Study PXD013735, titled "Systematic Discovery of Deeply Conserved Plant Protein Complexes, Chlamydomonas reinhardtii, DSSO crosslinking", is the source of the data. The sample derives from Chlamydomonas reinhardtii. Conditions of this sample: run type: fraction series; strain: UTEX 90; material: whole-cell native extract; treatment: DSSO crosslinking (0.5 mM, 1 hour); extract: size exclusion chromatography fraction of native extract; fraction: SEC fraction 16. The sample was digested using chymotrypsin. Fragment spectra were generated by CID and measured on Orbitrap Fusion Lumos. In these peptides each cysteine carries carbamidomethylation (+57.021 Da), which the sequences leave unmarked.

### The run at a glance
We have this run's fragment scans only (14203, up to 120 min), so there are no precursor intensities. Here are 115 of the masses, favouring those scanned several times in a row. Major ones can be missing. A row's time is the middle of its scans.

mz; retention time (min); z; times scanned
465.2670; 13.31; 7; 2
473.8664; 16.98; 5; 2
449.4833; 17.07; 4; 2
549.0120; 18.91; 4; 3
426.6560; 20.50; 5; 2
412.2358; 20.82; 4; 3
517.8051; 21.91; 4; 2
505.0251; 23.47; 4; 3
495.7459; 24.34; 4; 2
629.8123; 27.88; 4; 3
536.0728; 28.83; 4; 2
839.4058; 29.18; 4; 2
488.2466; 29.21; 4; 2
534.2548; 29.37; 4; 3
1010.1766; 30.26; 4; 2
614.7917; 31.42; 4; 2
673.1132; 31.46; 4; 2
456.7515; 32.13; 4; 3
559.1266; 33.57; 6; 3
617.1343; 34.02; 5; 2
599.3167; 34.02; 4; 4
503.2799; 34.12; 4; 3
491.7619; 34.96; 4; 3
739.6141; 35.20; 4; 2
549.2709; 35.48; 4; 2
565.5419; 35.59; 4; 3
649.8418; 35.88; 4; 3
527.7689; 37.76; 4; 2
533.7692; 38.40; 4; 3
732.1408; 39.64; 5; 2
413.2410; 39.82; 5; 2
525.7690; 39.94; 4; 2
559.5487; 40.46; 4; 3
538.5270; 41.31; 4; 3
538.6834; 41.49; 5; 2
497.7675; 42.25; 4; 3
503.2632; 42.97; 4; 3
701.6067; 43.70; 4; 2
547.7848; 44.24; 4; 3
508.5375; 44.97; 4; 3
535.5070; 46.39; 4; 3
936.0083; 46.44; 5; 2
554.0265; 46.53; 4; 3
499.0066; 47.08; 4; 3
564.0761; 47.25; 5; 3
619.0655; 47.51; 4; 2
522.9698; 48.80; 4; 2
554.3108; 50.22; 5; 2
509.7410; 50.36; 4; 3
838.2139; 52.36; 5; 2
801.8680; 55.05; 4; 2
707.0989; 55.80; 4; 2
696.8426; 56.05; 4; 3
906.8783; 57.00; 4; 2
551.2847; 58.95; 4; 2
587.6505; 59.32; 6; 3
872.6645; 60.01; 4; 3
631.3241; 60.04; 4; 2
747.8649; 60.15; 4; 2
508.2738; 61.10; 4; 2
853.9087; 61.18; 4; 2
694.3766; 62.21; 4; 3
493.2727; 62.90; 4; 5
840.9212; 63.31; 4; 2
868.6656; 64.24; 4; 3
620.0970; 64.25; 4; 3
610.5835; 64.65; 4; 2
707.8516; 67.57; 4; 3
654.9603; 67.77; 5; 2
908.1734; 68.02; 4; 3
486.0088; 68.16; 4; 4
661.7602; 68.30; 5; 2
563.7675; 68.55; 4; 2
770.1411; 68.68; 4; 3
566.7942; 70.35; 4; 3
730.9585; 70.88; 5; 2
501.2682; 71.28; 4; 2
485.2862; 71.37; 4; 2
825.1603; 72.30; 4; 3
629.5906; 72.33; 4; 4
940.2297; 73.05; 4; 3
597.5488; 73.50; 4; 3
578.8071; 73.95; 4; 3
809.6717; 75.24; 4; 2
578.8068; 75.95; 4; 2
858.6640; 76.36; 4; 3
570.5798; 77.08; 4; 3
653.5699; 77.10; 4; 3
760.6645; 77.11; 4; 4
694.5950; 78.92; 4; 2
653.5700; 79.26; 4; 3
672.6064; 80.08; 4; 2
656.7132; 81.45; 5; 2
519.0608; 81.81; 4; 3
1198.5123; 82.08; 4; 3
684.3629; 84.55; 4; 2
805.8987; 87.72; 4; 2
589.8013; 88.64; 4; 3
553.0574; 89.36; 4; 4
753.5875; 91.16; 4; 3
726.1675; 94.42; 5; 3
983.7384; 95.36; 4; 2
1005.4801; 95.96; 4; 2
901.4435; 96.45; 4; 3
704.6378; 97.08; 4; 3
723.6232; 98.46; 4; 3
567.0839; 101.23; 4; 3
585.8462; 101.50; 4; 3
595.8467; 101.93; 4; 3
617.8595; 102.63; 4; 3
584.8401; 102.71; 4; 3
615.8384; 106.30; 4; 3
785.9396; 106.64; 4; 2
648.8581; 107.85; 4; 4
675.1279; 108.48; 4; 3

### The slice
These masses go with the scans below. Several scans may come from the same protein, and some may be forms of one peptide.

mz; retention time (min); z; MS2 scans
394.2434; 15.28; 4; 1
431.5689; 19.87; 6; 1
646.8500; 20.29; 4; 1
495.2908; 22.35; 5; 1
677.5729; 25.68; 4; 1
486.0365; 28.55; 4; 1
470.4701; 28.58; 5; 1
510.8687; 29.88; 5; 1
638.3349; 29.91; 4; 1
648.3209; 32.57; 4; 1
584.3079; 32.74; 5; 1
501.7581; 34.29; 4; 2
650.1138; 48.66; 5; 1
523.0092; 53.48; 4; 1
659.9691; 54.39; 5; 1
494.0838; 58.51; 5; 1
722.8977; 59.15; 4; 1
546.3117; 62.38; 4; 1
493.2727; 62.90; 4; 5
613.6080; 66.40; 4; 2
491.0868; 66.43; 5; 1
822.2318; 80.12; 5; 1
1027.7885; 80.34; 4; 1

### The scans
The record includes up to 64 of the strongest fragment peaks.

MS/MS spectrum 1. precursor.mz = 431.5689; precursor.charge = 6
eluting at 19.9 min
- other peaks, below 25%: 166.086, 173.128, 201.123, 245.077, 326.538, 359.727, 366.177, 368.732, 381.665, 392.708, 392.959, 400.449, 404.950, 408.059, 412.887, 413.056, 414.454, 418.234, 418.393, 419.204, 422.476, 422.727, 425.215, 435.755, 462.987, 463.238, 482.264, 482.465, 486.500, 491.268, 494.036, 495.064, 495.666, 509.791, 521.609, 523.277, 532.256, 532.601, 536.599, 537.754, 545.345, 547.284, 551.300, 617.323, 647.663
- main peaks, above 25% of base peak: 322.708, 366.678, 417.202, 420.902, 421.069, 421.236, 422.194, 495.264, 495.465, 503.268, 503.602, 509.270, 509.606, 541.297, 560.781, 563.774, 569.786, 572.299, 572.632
Interpretation: no reliable match

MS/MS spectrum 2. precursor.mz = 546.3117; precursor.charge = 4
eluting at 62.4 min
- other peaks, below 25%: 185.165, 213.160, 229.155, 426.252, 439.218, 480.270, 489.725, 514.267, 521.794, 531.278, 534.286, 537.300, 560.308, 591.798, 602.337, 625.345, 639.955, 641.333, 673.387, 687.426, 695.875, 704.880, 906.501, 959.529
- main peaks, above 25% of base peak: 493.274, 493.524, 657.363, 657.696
Interpretation: VLPGELAKHAVSEGTKAVTKF (confidence 0.60)
From: Histone H2B.3 (P54346) (or a close relative), if the peptide is right
Identified fragments: {"657.696": "y19^3 isotope", "657.363": "y19^3", "493.524": "y19^4 isotope", "493.274": "y19^4", "213.160": "b2", "185.165": "a2", "534.286": "y10^2", "426.252": "y8^2"}

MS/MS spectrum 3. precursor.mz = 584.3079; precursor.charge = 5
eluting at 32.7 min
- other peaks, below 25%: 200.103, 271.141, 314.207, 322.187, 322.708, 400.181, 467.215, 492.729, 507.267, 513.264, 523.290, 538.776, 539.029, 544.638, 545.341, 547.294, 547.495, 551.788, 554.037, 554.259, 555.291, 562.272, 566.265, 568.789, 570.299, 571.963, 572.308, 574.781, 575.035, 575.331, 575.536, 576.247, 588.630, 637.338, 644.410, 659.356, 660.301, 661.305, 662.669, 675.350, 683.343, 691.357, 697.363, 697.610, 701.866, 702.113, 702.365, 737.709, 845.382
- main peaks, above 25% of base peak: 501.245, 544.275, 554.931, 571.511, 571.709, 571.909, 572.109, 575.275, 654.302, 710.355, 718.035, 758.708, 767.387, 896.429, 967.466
Interpretation: ADFSRKVKHIQGDRM[Oxidation]DFPEVERKL (confidence 0.55)
From: 38 kDa ribosome-associated protein (Rap38, Q6Y682), if the peptide is right
Identified fragments: {"571.709": "precursor-64^5 isotope", "571.909": "precursor-64^5 2nd isotope", "758.708": "b19^3", "571.511": "precursor-64^5", "572.109": "precursor-64^5 3rd isotope", "322.708": "y5^2", "683.343": "b17^3", "662.669": "y16^3", "545.341": "y4", "644.410": "y5"}

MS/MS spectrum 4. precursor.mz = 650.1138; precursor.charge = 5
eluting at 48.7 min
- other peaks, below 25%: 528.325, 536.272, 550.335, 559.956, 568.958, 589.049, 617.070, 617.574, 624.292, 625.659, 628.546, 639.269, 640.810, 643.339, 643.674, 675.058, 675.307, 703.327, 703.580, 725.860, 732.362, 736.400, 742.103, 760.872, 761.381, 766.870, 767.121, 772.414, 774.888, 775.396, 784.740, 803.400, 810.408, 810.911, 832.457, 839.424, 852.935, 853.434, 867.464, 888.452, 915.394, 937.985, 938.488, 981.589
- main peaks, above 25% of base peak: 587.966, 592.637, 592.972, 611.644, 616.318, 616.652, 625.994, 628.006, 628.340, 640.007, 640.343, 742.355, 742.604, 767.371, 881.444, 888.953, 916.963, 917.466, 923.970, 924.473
Interpretation: unassigned

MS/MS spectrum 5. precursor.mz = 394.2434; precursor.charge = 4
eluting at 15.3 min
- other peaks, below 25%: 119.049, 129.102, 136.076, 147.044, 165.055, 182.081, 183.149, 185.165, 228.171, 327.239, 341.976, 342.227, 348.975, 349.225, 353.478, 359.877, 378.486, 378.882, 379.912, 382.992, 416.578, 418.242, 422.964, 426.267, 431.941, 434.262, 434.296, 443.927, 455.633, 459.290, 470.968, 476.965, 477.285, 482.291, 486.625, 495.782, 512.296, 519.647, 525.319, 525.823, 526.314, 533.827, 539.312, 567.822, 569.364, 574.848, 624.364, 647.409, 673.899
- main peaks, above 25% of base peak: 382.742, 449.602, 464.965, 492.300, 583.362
Interpretation: VKVLGNKKAARQVY (confidence 0.99)
From: 38 kDa ribosome-associated protein (Rap38, Q6Y682)
Identified fragments: {"464.965": "b13^3", "449.602": "y12^3", "492.300": "y13^3", "182.081": "y1", "567.822": "y10^2", "431.941": "b12^3", "136.076": "immonium Y", "228.171": "b2", "624.364": "y11^2", "673.899": "y12^2", "647.409": "b12^2", "539.312": "y9^2", "416.578": "y11^3", "327.239": "b3", "434.296": "b8^2", "418.242": "y7^2", "482.291": "y8^2", "378.882": "y10^3", "359.877": "y9^3", "525.319": "precursor^3"}

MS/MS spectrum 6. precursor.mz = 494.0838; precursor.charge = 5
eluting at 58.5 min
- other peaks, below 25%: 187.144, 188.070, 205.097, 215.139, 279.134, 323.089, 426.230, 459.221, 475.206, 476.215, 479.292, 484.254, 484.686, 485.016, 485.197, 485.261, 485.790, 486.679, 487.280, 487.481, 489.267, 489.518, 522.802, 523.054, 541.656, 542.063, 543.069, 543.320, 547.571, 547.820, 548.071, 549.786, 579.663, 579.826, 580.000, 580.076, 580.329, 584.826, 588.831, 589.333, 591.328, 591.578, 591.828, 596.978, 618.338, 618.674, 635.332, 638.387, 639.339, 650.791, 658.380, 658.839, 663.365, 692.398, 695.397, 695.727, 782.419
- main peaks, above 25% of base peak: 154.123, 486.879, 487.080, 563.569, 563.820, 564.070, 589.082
Interpretation: unidentified

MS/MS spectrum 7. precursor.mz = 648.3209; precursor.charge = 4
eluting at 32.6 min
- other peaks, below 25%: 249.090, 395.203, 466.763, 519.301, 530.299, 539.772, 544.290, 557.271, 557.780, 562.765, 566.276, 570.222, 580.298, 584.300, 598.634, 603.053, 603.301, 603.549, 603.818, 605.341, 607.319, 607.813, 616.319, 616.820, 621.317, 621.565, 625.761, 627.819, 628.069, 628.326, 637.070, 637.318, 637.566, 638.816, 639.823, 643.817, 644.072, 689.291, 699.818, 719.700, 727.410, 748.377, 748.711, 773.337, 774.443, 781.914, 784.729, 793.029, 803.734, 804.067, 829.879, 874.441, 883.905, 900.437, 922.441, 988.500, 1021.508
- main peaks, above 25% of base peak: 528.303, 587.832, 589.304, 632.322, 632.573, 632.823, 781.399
Interpretation: TM[Oxidation]VSGKKALIM[Oxidation]AGLEKERCSEGY (confidence 0.90)
From: 3-oxoacyl-[acyl-carrier-protein] synthase (CHLRE_11g467723v5, A0A2K3D7U3)
Identified fragments: {"632.823": "precursor-64^4 2nd isotope", "632.573": "precursor-64^4 isotope", "632.322": "precursor-64^4", "781.399": "y21^3", "748.711": "y20^3 isotope", "748.377": "y20^3", "804.067": "b22^3 isotope", "784.729": "b21^3", "773.337": "y13^2", "803.734": "b22^3", "829.879": "y14^2", "781.914": "b15^2", "249.090": "b2", "699.818": "y12^2", "607.319": "b17^3", "644.072": "precursor-17^4", "643.817": "precursor-18^4", "466.763": "b9^2"}

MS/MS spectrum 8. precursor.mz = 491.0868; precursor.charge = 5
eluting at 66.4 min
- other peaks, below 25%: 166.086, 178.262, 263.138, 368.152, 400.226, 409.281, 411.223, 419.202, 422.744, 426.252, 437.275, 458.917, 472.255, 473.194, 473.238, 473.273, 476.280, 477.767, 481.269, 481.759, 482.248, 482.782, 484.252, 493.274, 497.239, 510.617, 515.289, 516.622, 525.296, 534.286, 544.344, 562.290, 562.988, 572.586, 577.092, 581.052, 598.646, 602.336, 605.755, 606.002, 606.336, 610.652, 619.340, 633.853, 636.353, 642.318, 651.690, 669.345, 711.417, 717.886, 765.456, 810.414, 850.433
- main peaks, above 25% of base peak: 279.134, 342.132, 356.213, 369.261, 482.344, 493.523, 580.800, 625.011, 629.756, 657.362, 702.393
Interpretation: RLVLPGELAKHAVSEGTKAVTKF (confidence 0.99)
From: Histone H2B.3 (P54346) (or a close relative)
Identified fragments: {"657.362": "y19^3", "482.344": "b4", "625.011": "y18^3", "369.261": "b3", "534.286": "y10^2", "562.988": "y16^3", "166.086": "y1", "426.252": "y8^2", "606.336": "y17^3 isotope", "458.917": "y13^3", "765.456": "b7", "525.296": "y15^3", "619.340": "y12^2", "606.002": "y17^3"}

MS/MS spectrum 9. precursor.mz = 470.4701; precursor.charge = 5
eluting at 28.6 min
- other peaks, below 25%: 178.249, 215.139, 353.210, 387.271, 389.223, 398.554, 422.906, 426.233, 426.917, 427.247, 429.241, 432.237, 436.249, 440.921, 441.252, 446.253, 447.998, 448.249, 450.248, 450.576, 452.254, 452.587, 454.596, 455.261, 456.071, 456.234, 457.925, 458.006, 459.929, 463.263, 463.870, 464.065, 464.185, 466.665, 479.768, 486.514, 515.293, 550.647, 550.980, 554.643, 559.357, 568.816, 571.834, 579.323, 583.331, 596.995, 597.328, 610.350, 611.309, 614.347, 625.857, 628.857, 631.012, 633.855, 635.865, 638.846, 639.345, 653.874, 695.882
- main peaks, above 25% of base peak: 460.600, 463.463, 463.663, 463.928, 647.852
Interpretation: unidentified

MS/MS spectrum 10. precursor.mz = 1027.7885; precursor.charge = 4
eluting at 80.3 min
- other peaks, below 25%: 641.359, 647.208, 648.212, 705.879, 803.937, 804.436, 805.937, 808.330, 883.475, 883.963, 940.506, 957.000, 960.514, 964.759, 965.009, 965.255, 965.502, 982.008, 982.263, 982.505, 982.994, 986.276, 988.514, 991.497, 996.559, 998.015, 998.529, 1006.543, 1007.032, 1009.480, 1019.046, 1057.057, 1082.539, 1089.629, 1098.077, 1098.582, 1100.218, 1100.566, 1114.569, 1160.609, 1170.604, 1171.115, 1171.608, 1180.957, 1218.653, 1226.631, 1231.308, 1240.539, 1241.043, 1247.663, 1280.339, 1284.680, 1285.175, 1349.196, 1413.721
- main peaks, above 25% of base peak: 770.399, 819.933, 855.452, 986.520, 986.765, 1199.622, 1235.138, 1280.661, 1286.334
Interpretation: LHPTLNQHNLIEEVAGIDTVPNEKKQHQITAAISNSF with an M+1 precursor (confidence 0.90)
From: 3-oxoacyl-[acyl-carrier-protein] synthase (CHLRE_11g467723v5, A0A2K3D7U3)
Identified fragments: {"1286.334": "y35^3", "855.452": "b15^2", "1199.622": "y22^2", "1235.138": "y23^2", "819.933": "b14^2", "770.399": "b13^2", "1171.608": "y21^2 isotope", "940.506": "b17^2", "1114.569": "y20^2", "883.963": "b16^2", "1218.653": "b33^3", "957.000": "y17^2", "1171.115": "y21^2", "1057.057": "y19^2", "1285.175": "y24^2 isotope", "641.359": "b11^2", "1413.721": "y26^2", "1226.631": "y23-17^2", "804.436": "b7", "1098.582": "b20^2 isotope", "998.015": "b18^2", "1180.957": "b32^3", "1284.680": "y24^2", "705.879": "b12^2", "1247.663": "b34^3", "1349.196": "y25^2", "1098.077": "b20^2"}

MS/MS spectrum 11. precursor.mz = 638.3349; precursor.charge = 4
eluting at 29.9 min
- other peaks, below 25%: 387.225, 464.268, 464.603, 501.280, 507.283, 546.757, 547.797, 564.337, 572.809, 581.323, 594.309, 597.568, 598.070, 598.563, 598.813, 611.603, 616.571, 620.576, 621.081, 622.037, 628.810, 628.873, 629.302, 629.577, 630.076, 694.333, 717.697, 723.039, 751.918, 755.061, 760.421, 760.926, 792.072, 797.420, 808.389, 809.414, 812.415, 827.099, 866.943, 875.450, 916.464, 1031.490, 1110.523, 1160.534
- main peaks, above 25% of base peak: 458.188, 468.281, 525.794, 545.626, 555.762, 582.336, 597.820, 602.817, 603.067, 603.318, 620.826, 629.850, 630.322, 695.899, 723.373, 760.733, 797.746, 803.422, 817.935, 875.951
Interpretation: AAQIRNFDDENLIDKKNARRY (confidence 0.99)
From: 3-oxoacyl-[acyl-carrier-protein] synthase (CHLRE_11g467723v5, A0A2K3D7U3)
Identified fragments: {"803.422": "y19^3", "582.336": "y9^2", "468.281": "y7^2", "603.067": "y19^4 isotope", "760.733": "y18^3", "695.899": "y11^2", "603.318": "y19^4 2nd isotope", "602.817": "y19^4", "723.373": "y17^3 isotope", "817.935": "y13^2", "620.826": "y20^4 isotope", "525.794": "y8^2", "545.626": "y13^3", "875.951": "y14^2 isotope", "723.039": "y17^3", "507.283": "y12^3", "916.464": "b8", "694.333": "b12^2", "1031.490": "b9", "875.450": "y14^2", "464.603": "y11^3 isotope", "621.081": "y20^4 2nd isotope", "808.389": "b14^2", "464.268": "y11^3", "1160.534": "b10", "620.576": "y20^4", "827.099": "y20^3", "760.926": "y12^2 isotope", "760.421": "y12^2", "809.414": "y13-17^2"}

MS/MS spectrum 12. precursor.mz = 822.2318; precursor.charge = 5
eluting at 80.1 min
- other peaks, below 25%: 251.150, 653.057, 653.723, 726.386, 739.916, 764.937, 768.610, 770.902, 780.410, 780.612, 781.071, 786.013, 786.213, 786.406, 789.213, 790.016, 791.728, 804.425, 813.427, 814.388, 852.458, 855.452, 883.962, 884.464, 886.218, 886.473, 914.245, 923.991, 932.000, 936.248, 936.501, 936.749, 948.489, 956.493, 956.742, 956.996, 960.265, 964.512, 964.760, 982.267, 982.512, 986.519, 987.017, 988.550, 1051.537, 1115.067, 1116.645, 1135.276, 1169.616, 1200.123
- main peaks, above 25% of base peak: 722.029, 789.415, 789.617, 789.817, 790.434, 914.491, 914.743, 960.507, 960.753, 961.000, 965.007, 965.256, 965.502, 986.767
Interpretation: LHPTLNQHNLIEEVAGIDTVPNEKKQHQITAAISNSF (confidence 0.60)
From: 3-oxoacyl-[acyl-carrier-protein] synthase (CHLRE_11g467723v5, A0A2K3D7U3), if the peptide is right
Identified fragments: {"781.071": "y21^3", "956.996": "y17^2", "884.464": "b16^2 isotope", "855.452": "b15^2", "883.962": "b16^2", "1051.537": "y10", "251.150": "b2", "948.489": "y17-17^2"}

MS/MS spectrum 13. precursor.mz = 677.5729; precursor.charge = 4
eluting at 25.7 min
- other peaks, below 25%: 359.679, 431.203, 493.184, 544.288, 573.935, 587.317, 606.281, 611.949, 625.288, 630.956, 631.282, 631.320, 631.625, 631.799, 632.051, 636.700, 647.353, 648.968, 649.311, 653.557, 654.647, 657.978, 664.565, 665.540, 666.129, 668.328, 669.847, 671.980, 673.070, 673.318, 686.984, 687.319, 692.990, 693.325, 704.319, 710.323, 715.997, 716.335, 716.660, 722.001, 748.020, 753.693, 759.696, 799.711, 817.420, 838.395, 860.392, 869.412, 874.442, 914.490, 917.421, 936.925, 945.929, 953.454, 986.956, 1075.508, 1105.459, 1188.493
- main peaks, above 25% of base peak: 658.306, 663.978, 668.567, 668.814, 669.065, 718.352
Interpretation: QCQKGSGRPVM[Oxidation]TSANTNGVSSIHQF (confidence 0.90)
From: Uncharacterized protein (CHLRE_10g463350v5, A8I1E4)
Identified fragments: {"718.352": "y6", "663.978": "b19^3", "431.203": "y3", "630.956": "b18^3", "945.929": "b18^2", "673.070": "precursor-18^4", "693.325": "b20^3 isotope", "611.949": "b17^3", "631.320": "y5", "544.288": "y4", "860.392": "b16^2", "759.696": "b22^3", "722.001": "b21^3", "573.935": "b16^3", "692.990": "b20^3", "673.318": "precursor-17^4", "874.442": "y8", "936.925": "b18-18^2", "917.421": "b17^2", "986.956": "b19-17^2", "817.420": "y7", "359.679": "y6^2"}

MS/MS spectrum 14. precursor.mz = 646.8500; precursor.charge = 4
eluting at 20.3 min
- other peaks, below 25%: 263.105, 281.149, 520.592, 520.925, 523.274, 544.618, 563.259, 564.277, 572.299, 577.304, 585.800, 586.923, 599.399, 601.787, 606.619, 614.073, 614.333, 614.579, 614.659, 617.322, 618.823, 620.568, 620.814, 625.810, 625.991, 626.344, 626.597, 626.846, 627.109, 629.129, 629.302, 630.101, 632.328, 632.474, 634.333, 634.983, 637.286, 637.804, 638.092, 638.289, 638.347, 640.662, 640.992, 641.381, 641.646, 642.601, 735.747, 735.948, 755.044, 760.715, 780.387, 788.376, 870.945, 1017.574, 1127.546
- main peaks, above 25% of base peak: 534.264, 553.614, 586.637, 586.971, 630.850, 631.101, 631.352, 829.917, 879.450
Interpretation: SRKVKHIQGDRM[Oxidation]DFPEVERKL (confidence 0.60)
From: 38 kDa ribosome-associated protein (Rap38, Q6Y682), if the peptide is right
Identified fragments: {"631.352": "precursor-64^4 2nd isotope", "631.101": "precursor-64^4 isotope", "630.850": "precursor-64^4", "523.274": "b13^3", "1017.574": "y8", "572.299": "b14^3", "599.399": "b5", "642.601": "precursor-17^4"}

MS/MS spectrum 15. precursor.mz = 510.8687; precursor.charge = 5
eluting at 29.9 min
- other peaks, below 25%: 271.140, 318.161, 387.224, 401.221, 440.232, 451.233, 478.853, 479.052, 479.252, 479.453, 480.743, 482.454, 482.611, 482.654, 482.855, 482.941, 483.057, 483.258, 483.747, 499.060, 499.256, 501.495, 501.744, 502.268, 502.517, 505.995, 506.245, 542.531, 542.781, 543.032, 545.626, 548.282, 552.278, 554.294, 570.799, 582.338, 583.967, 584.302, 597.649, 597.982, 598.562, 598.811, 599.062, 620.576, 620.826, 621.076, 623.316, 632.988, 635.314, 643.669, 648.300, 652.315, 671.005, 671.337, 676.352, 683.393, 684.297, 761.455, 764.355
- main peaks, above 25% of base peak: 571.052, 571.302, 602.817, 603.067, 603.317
Interpretation: AAQIRNFDDENLIDKKNARRY (confidence 0.90)
From: 3-oxoacyl-[acyl-carrier-protein] synthase (CHLRE_11g467723v5, A0A2K3D7U3)
Identified fragments: {"482.654": "y19^5 isotope", "482.855": "y19^5 2nd isotope", "584.302": "y14^3 isotope", "482.454": "y19^5", "583.967": "y14^3", "483.057": "y19^5 3rd isotope", "671.337": "y16^3 isotope", "545.626": "y13^3", "671.005": "y16^3", "271.140": "b3", "582.338": "y9^2", "632.988": "y15^3", "401.221": "b7^2"}

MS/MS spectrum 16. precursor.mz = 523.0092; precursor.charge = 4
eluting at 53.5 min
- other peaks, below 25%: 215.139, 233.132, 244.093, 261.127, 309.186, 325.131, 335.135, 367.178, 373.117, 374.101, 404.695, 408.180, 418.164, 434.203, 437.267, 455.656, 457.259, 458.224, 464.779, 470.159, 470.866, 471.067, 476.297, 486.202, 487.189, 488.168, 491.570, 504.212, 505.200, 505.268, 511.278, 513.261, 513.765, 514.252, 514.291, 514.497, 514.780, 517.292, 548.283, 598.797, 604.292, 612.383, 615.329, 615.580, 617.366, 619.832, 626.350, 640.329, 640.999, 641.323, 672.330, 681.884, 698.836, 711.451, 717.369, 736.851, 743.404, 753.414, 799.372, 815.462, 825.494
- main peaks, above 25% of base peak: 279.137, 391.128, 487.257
Interpretation: YKSISNDWEDHLAVKHF (confidence 0.90)
From: Histidine kinase/HSP90-like ATPase domain-containing protein (CHLRE_09g386750v5, A8J1U1)
Identified fragments: {"641.323": "y10^2", "548.283": "y9^2", "698.836": "y11^2", "404.695": "b7^2", "799.372": "y13^2"}

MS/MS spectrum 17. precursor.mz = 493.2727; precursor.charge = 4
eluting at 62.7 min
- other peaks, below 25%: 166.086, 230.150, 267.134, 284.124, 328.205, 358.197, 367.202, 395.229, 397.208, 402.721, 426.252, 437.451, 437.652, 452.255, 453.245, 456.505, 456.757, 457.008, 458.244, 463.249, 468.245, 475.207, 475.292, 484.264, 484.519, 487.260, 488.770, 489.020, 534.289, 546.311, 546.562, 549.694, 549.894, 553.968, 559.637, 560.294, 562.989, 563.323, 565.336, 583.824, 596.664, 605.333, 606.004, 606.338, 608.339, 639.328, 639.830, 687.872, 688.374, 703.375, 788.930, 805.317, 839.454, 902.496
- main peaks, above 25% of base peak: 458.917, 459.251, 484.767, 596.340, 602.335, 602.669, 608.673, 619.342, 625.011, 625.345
Against scan 8, the neutral mass is about 481.34 Da lighter. Recurring here: that scan's y1, y8^2, y10^2, y12^2, y13^3, y16^3, y17^3 and y18^3. Shifted by that mass: scan 8's b7 to 284.124 (b3 here).
Interpretation: PGELAKHAVSEGTKAVTKF (confidence 0.99)
From: Histone H2B.3 (P54346) (or a close relative)
Identified fragments: {"459.251": "y13^3 isotope", "458.917": "y13^3", "625.345": "y18^3 isotope", "602.669": "b18^3 isotope", "619.342": "y12^2", "596.340": "b6", "602.335": "b18^3", "625.011": "y18^3", "426.252": "y8^2", "688.374": "y13^2 isotope", "560.294": "b11^2", "358.197": "b7-18^2", "452.255": "b9^2", "687.872": "y13^2", "468.245": "b5", "583.824": "y11^2", "606.338": "y17^3 isotope", "489.020": "precursor-17^4", "565.336": "y5", "606.004": "y17^3", "402.721": "b8^2", "534.289": "y10^2", "639.830": "b13^2 isotope", "284.124": "b3", "639.328": "b13^2", "488.770": "precursor-18^4", "166.086": "y1", "397.208": "b4", "395.229": "y3", "367.202": "b7^2", "703.375": "b14^2", "562.989": "y16^3", "230.150": "TK internal", "559.637": "b17^3", "487.260": "b10-17^2"}

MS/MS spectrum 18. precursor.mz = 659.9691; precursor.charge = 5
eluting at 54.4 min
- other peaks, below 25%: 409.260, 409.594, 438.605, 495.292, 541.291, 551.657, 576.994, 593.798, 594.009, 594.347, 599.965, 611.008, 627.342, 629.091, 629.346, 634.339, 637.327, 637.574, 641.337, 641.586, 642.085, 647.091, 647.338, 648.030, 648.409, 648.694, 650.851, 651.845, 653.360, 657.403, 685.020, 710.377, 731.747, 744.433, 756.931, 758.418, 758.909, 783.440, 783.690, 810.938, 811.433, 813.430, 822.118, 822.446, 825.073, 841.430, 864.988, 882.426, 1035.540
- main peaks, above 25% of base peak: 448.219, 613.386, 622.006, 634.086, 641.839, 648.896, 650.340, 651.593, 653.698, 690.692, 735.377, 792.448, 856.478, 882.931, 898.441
Interpretation: no confident match

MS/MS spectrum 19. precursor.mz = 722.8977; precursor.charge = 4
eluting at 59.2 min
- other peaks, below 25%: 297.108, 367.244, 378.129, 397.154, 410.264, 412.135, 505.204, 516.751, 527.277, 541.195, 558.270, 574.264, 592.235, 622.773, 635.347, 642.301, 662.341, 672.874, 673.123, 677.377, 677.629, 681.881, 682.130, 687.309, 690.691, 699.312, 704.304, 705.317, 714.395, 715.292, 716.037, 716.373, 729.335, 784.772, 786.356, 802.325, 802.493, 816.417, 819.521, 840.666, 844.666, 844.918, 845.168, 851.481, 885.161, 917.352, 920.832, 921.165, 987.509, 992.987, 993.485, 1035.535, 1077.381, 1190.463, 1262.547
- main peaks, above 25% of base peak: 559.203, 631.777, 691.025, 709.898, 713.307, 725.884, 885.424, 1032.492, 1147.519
Interpretation: KAGRPIPVPGSGQQVTQLGHVKDLSTAF (confidence 0.60)
From: 38 kDa ribosome-associated protein (Rap38, Q6Y682), if the peptide is right
Identified fragments: {"691.025": "y20^3 isotope", "1035.535": "y20^2", "690.691": "y20^3", "819.521": "b8", "410.264": "b8^2", "851.481": "b17^2", "920.832": "y27^3", "802.493": "b8-17"}

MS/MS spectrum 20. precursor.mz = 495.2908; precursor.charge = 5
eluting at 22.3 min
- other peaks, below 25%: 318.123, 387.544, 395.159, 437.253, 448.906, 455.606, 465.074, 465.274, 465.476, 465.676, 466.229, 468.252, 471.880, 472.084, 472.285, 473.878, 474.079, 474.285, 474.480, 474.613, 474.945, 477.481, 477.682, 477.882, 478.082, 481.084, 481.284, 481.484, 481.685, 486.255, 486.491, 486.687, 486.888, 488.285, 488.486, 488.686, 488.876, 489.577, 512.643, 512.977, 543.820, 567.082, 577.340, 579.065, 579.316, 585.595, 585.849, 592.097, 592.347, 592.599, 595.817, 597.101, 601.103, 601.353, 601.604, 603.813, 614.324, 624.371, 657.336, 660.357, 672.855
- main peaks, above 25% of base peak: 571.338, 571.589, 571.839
Interpretation: no peptide assigned

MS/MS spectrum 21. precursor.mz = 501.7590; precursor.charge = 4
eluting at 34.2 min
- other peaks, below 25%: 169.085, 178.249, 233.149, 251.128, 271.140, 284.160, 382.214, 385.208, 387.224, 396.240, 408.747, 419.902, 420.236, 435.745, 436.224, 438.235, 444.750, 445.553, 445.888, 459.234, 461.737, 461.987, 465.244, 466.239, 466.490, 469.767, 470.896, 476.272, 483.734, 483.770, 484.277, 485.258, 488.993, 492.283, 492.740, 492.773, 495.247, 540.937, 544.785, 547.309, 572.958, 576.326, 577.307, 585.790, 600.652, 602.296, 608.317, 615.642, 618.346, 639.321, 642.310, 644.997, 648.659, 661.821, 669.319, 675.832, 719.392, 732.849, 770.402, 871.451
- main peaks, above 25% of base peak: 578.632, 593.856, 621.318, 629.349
Against scan 11, the neutral mass is about 546.30 Da lighter. Shifted by that mass, divided by the ion's charge: scan 11's y13^2 to 544.785 (y9^2 here), y14^2 to 602.296 (y10^2 here), y17^3 to 540.937 (y13^3 here), y18^3 to 578.632 (y14^3 here), y19^3 to 621.318 (y15^3 here).
Interpretation: AAQIRNFDDENLIDKKN (confidence 0.99)
From: 3-oxoacyl-[acyl-carrier-protein] synthase (CHLRE_11g467723v5, A0A2K3D7U3)
Identified fragments: {"621.318": "y15^3", "578.632": "y14^3", "466.239": "y15^4", "602.296": "y10^2", "466.490": "y15^4 isotope", "644.997": "y16^3", "540.937": "y13^3", "544.785": "y9^2", "732.849": "y12^2", "675.832": "y11^2", "271.140": "b3"}

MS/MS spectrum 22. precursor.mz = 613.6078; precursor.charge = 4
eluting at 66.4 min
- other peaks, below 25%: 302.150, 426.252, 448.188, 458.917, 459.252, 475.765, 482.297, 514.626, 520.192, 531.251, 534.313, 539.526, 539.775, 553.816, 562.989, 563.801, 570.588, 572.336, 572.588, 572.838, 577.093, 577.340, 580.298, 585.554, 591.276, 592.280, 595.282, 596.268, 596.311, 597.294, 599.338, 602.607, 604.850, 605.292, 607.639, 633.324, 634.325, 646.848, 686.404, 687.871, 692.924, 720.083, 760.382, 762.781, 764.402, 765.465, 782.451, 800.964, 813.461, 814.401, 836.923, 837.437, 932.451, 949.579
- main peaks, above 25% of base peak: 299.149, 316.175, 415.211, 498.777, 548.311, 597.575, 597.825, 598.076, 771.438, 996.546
Same neutral mass and time as scan 8, whose b7, y8^2, y13^3 and y16^3 recur. So it is probably the same peptide, although on its own this scan gives no match.
Interpretation: unidentified

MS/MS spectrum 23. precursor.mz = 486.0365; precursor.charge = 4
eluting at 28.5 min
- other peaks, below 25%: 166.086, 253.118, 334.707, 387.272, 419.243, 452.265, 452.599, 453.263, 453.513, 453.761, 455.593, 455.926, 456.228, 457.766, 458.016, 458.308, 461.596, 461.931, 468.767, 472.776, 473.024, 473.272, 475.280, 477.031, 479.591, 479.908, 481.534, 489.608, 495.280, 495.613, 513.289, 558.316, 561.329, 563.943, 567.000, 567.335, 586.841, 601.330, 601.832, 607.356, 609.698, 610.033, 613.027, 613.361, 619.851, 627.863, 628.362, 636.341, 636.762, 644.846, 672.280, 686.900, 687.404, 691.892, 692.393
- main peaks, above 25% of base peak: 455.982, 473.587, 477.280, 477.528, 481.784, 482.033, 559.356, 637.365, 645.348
Interpretation: NKKPTVTSREIQTAVRL (confidence 0.99)
From: Histone H2B.3 (P54346) (or a close relative)
Identified fragments: {"637.365": "y11^2", "482.033": "precursor-17^4 isotope", "559.356": "y5", "481.784": "precursor-17^4", "461.931": "b12^3 isotope", "461.596": "b12^3", "586.841": "y10^2", "481.534": "precursor-18^4", "387.272": "y3", "458.308": "y4", "628.362": "y11-18^2", "567.335": "y15^3 isotope", "687.404": "y12^2 isotope", "686.900": "y12^2", "567.000": "y15^3", "627.863": "b11^2", "610.033": "y16^3 isotope", "692.393": "b12^2 isotope", "495.613": "b13^3 isotope", "691.892": "b12^2", "609.698": "y16^3", "495.280": "b13^3", "334.707": "b6^2"}

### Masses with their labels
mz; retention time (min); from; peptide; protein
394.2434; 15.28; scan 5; VKVLGNKKAARQVY; Rap38
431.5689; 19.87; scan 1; no label; -
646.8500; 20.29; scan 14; SRKVKHIQGDRM[Oxidation]DFPEVERKL (uncertain); Rap38, if the peptide is right
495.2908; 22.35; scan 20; no label; -
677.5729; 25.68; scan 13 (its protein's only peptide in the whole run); QCQKGSGRPVM[Oxidation]TSANTNGVSSIHQF; Uncharacterized protein (A8I1E4) (rests on one peptide)
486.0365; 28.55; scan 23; NKKPTVTSREIQTAVRL; Histone H2B.3 (P54346) (or a close relative)
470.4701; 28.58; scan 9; no label; -
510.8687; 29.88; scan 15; AAQIRNFDDENLIDKKNARRY; 3-oxoacyl-[acyl-carrier-protein] synthase (A0A2K3D7U3)
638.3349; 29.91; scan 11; AAQIRNFDDENLIDKKNARRY; 3-oxoacyl-[acyl-carrier-protein] synthase (A0A2K3D7U3)
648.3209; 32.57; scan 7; TM[Oxidation]VSGKKALIM[Oxidation]AGLEKERCSEGY; 3-oxoacyl-[acyl-carrier-protein] synthase (A0A2K3D7U3)
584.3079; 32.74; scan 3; ADFSRKVKHIQGDRM[Oxidation]DFPEVERKL (uncertain); Rap38, if the peptide is right
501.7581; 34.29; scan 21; AAQIRNFDDENLIDKKN; 3-oxoacyl-[acyl-carrier-protein] synthase (A0A2K3D7U3)
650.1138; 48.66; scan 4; no label; -
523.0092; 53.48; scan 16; YKSISNDWEDHLAVKHF; Histidine kinase/HSP90-like ATPase domain-containing protein (A8J1U1)
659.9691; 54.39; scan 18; no label; -
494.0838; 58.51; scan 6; no label; -
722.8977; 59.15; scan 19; KAGRPIPVPGSGQQVTQLGHVKDLSTAF (uncertain); Rap38, if the peptide is right
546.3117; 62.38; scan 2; VLPGELAKHAVSEGTKAVTKF (uncertain); Histone H2B.3 (P54346) (or a close relative), if the peptide is right
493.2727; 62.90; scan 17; PGELAKHAVSEGTKAVTKF; Histone H2B.3 (P54346) (or a close relative)
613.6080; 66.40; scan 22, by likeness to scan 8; RLVLPGELAKHAVSEGTKAVTKF; Histone H2B.3 (P54346) (or a close relative)
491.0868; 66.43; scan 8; RLVLPGELAKHAVSEGTKAVTKF; Histone H2B.3 (P54346) (or a close relative)
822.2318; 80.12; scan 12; LHPTLNQHNLIEEVAGIDTVPNEKKQHQITAAISNSF (uncertain); 3-oxoacyl-[acyl-carrier-protein] synthase (A0A2K3D7U3), if the peptide is right
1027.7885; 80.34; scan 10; LHPTLNQHNLIEEVAGIDTVPNEKKQHQITAAISNSF with an M+1 precursor; 3-oxoacyl-[acyl-carrier-protein] synthase (A0A2K3D7U3)

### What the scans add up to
- Scans 7, 10, 11, 15 and 21: 4 peptides of 3-oxoacyl-[acyl-carrier-protein] synthase (CHLRE_11g467723v5, A0A2K3D7U3). These scans cover residues 84-104, 111-133 and 402-438 of its 454 residues. Scan 12 may belong here too.
- Scans 8, 17 and 23: 3 peptides of Histone H2B.3 (P54346). These scans cover residues 113-150 of its 153 residues. Each could also come from a close relative. Scan 2 may belong here too.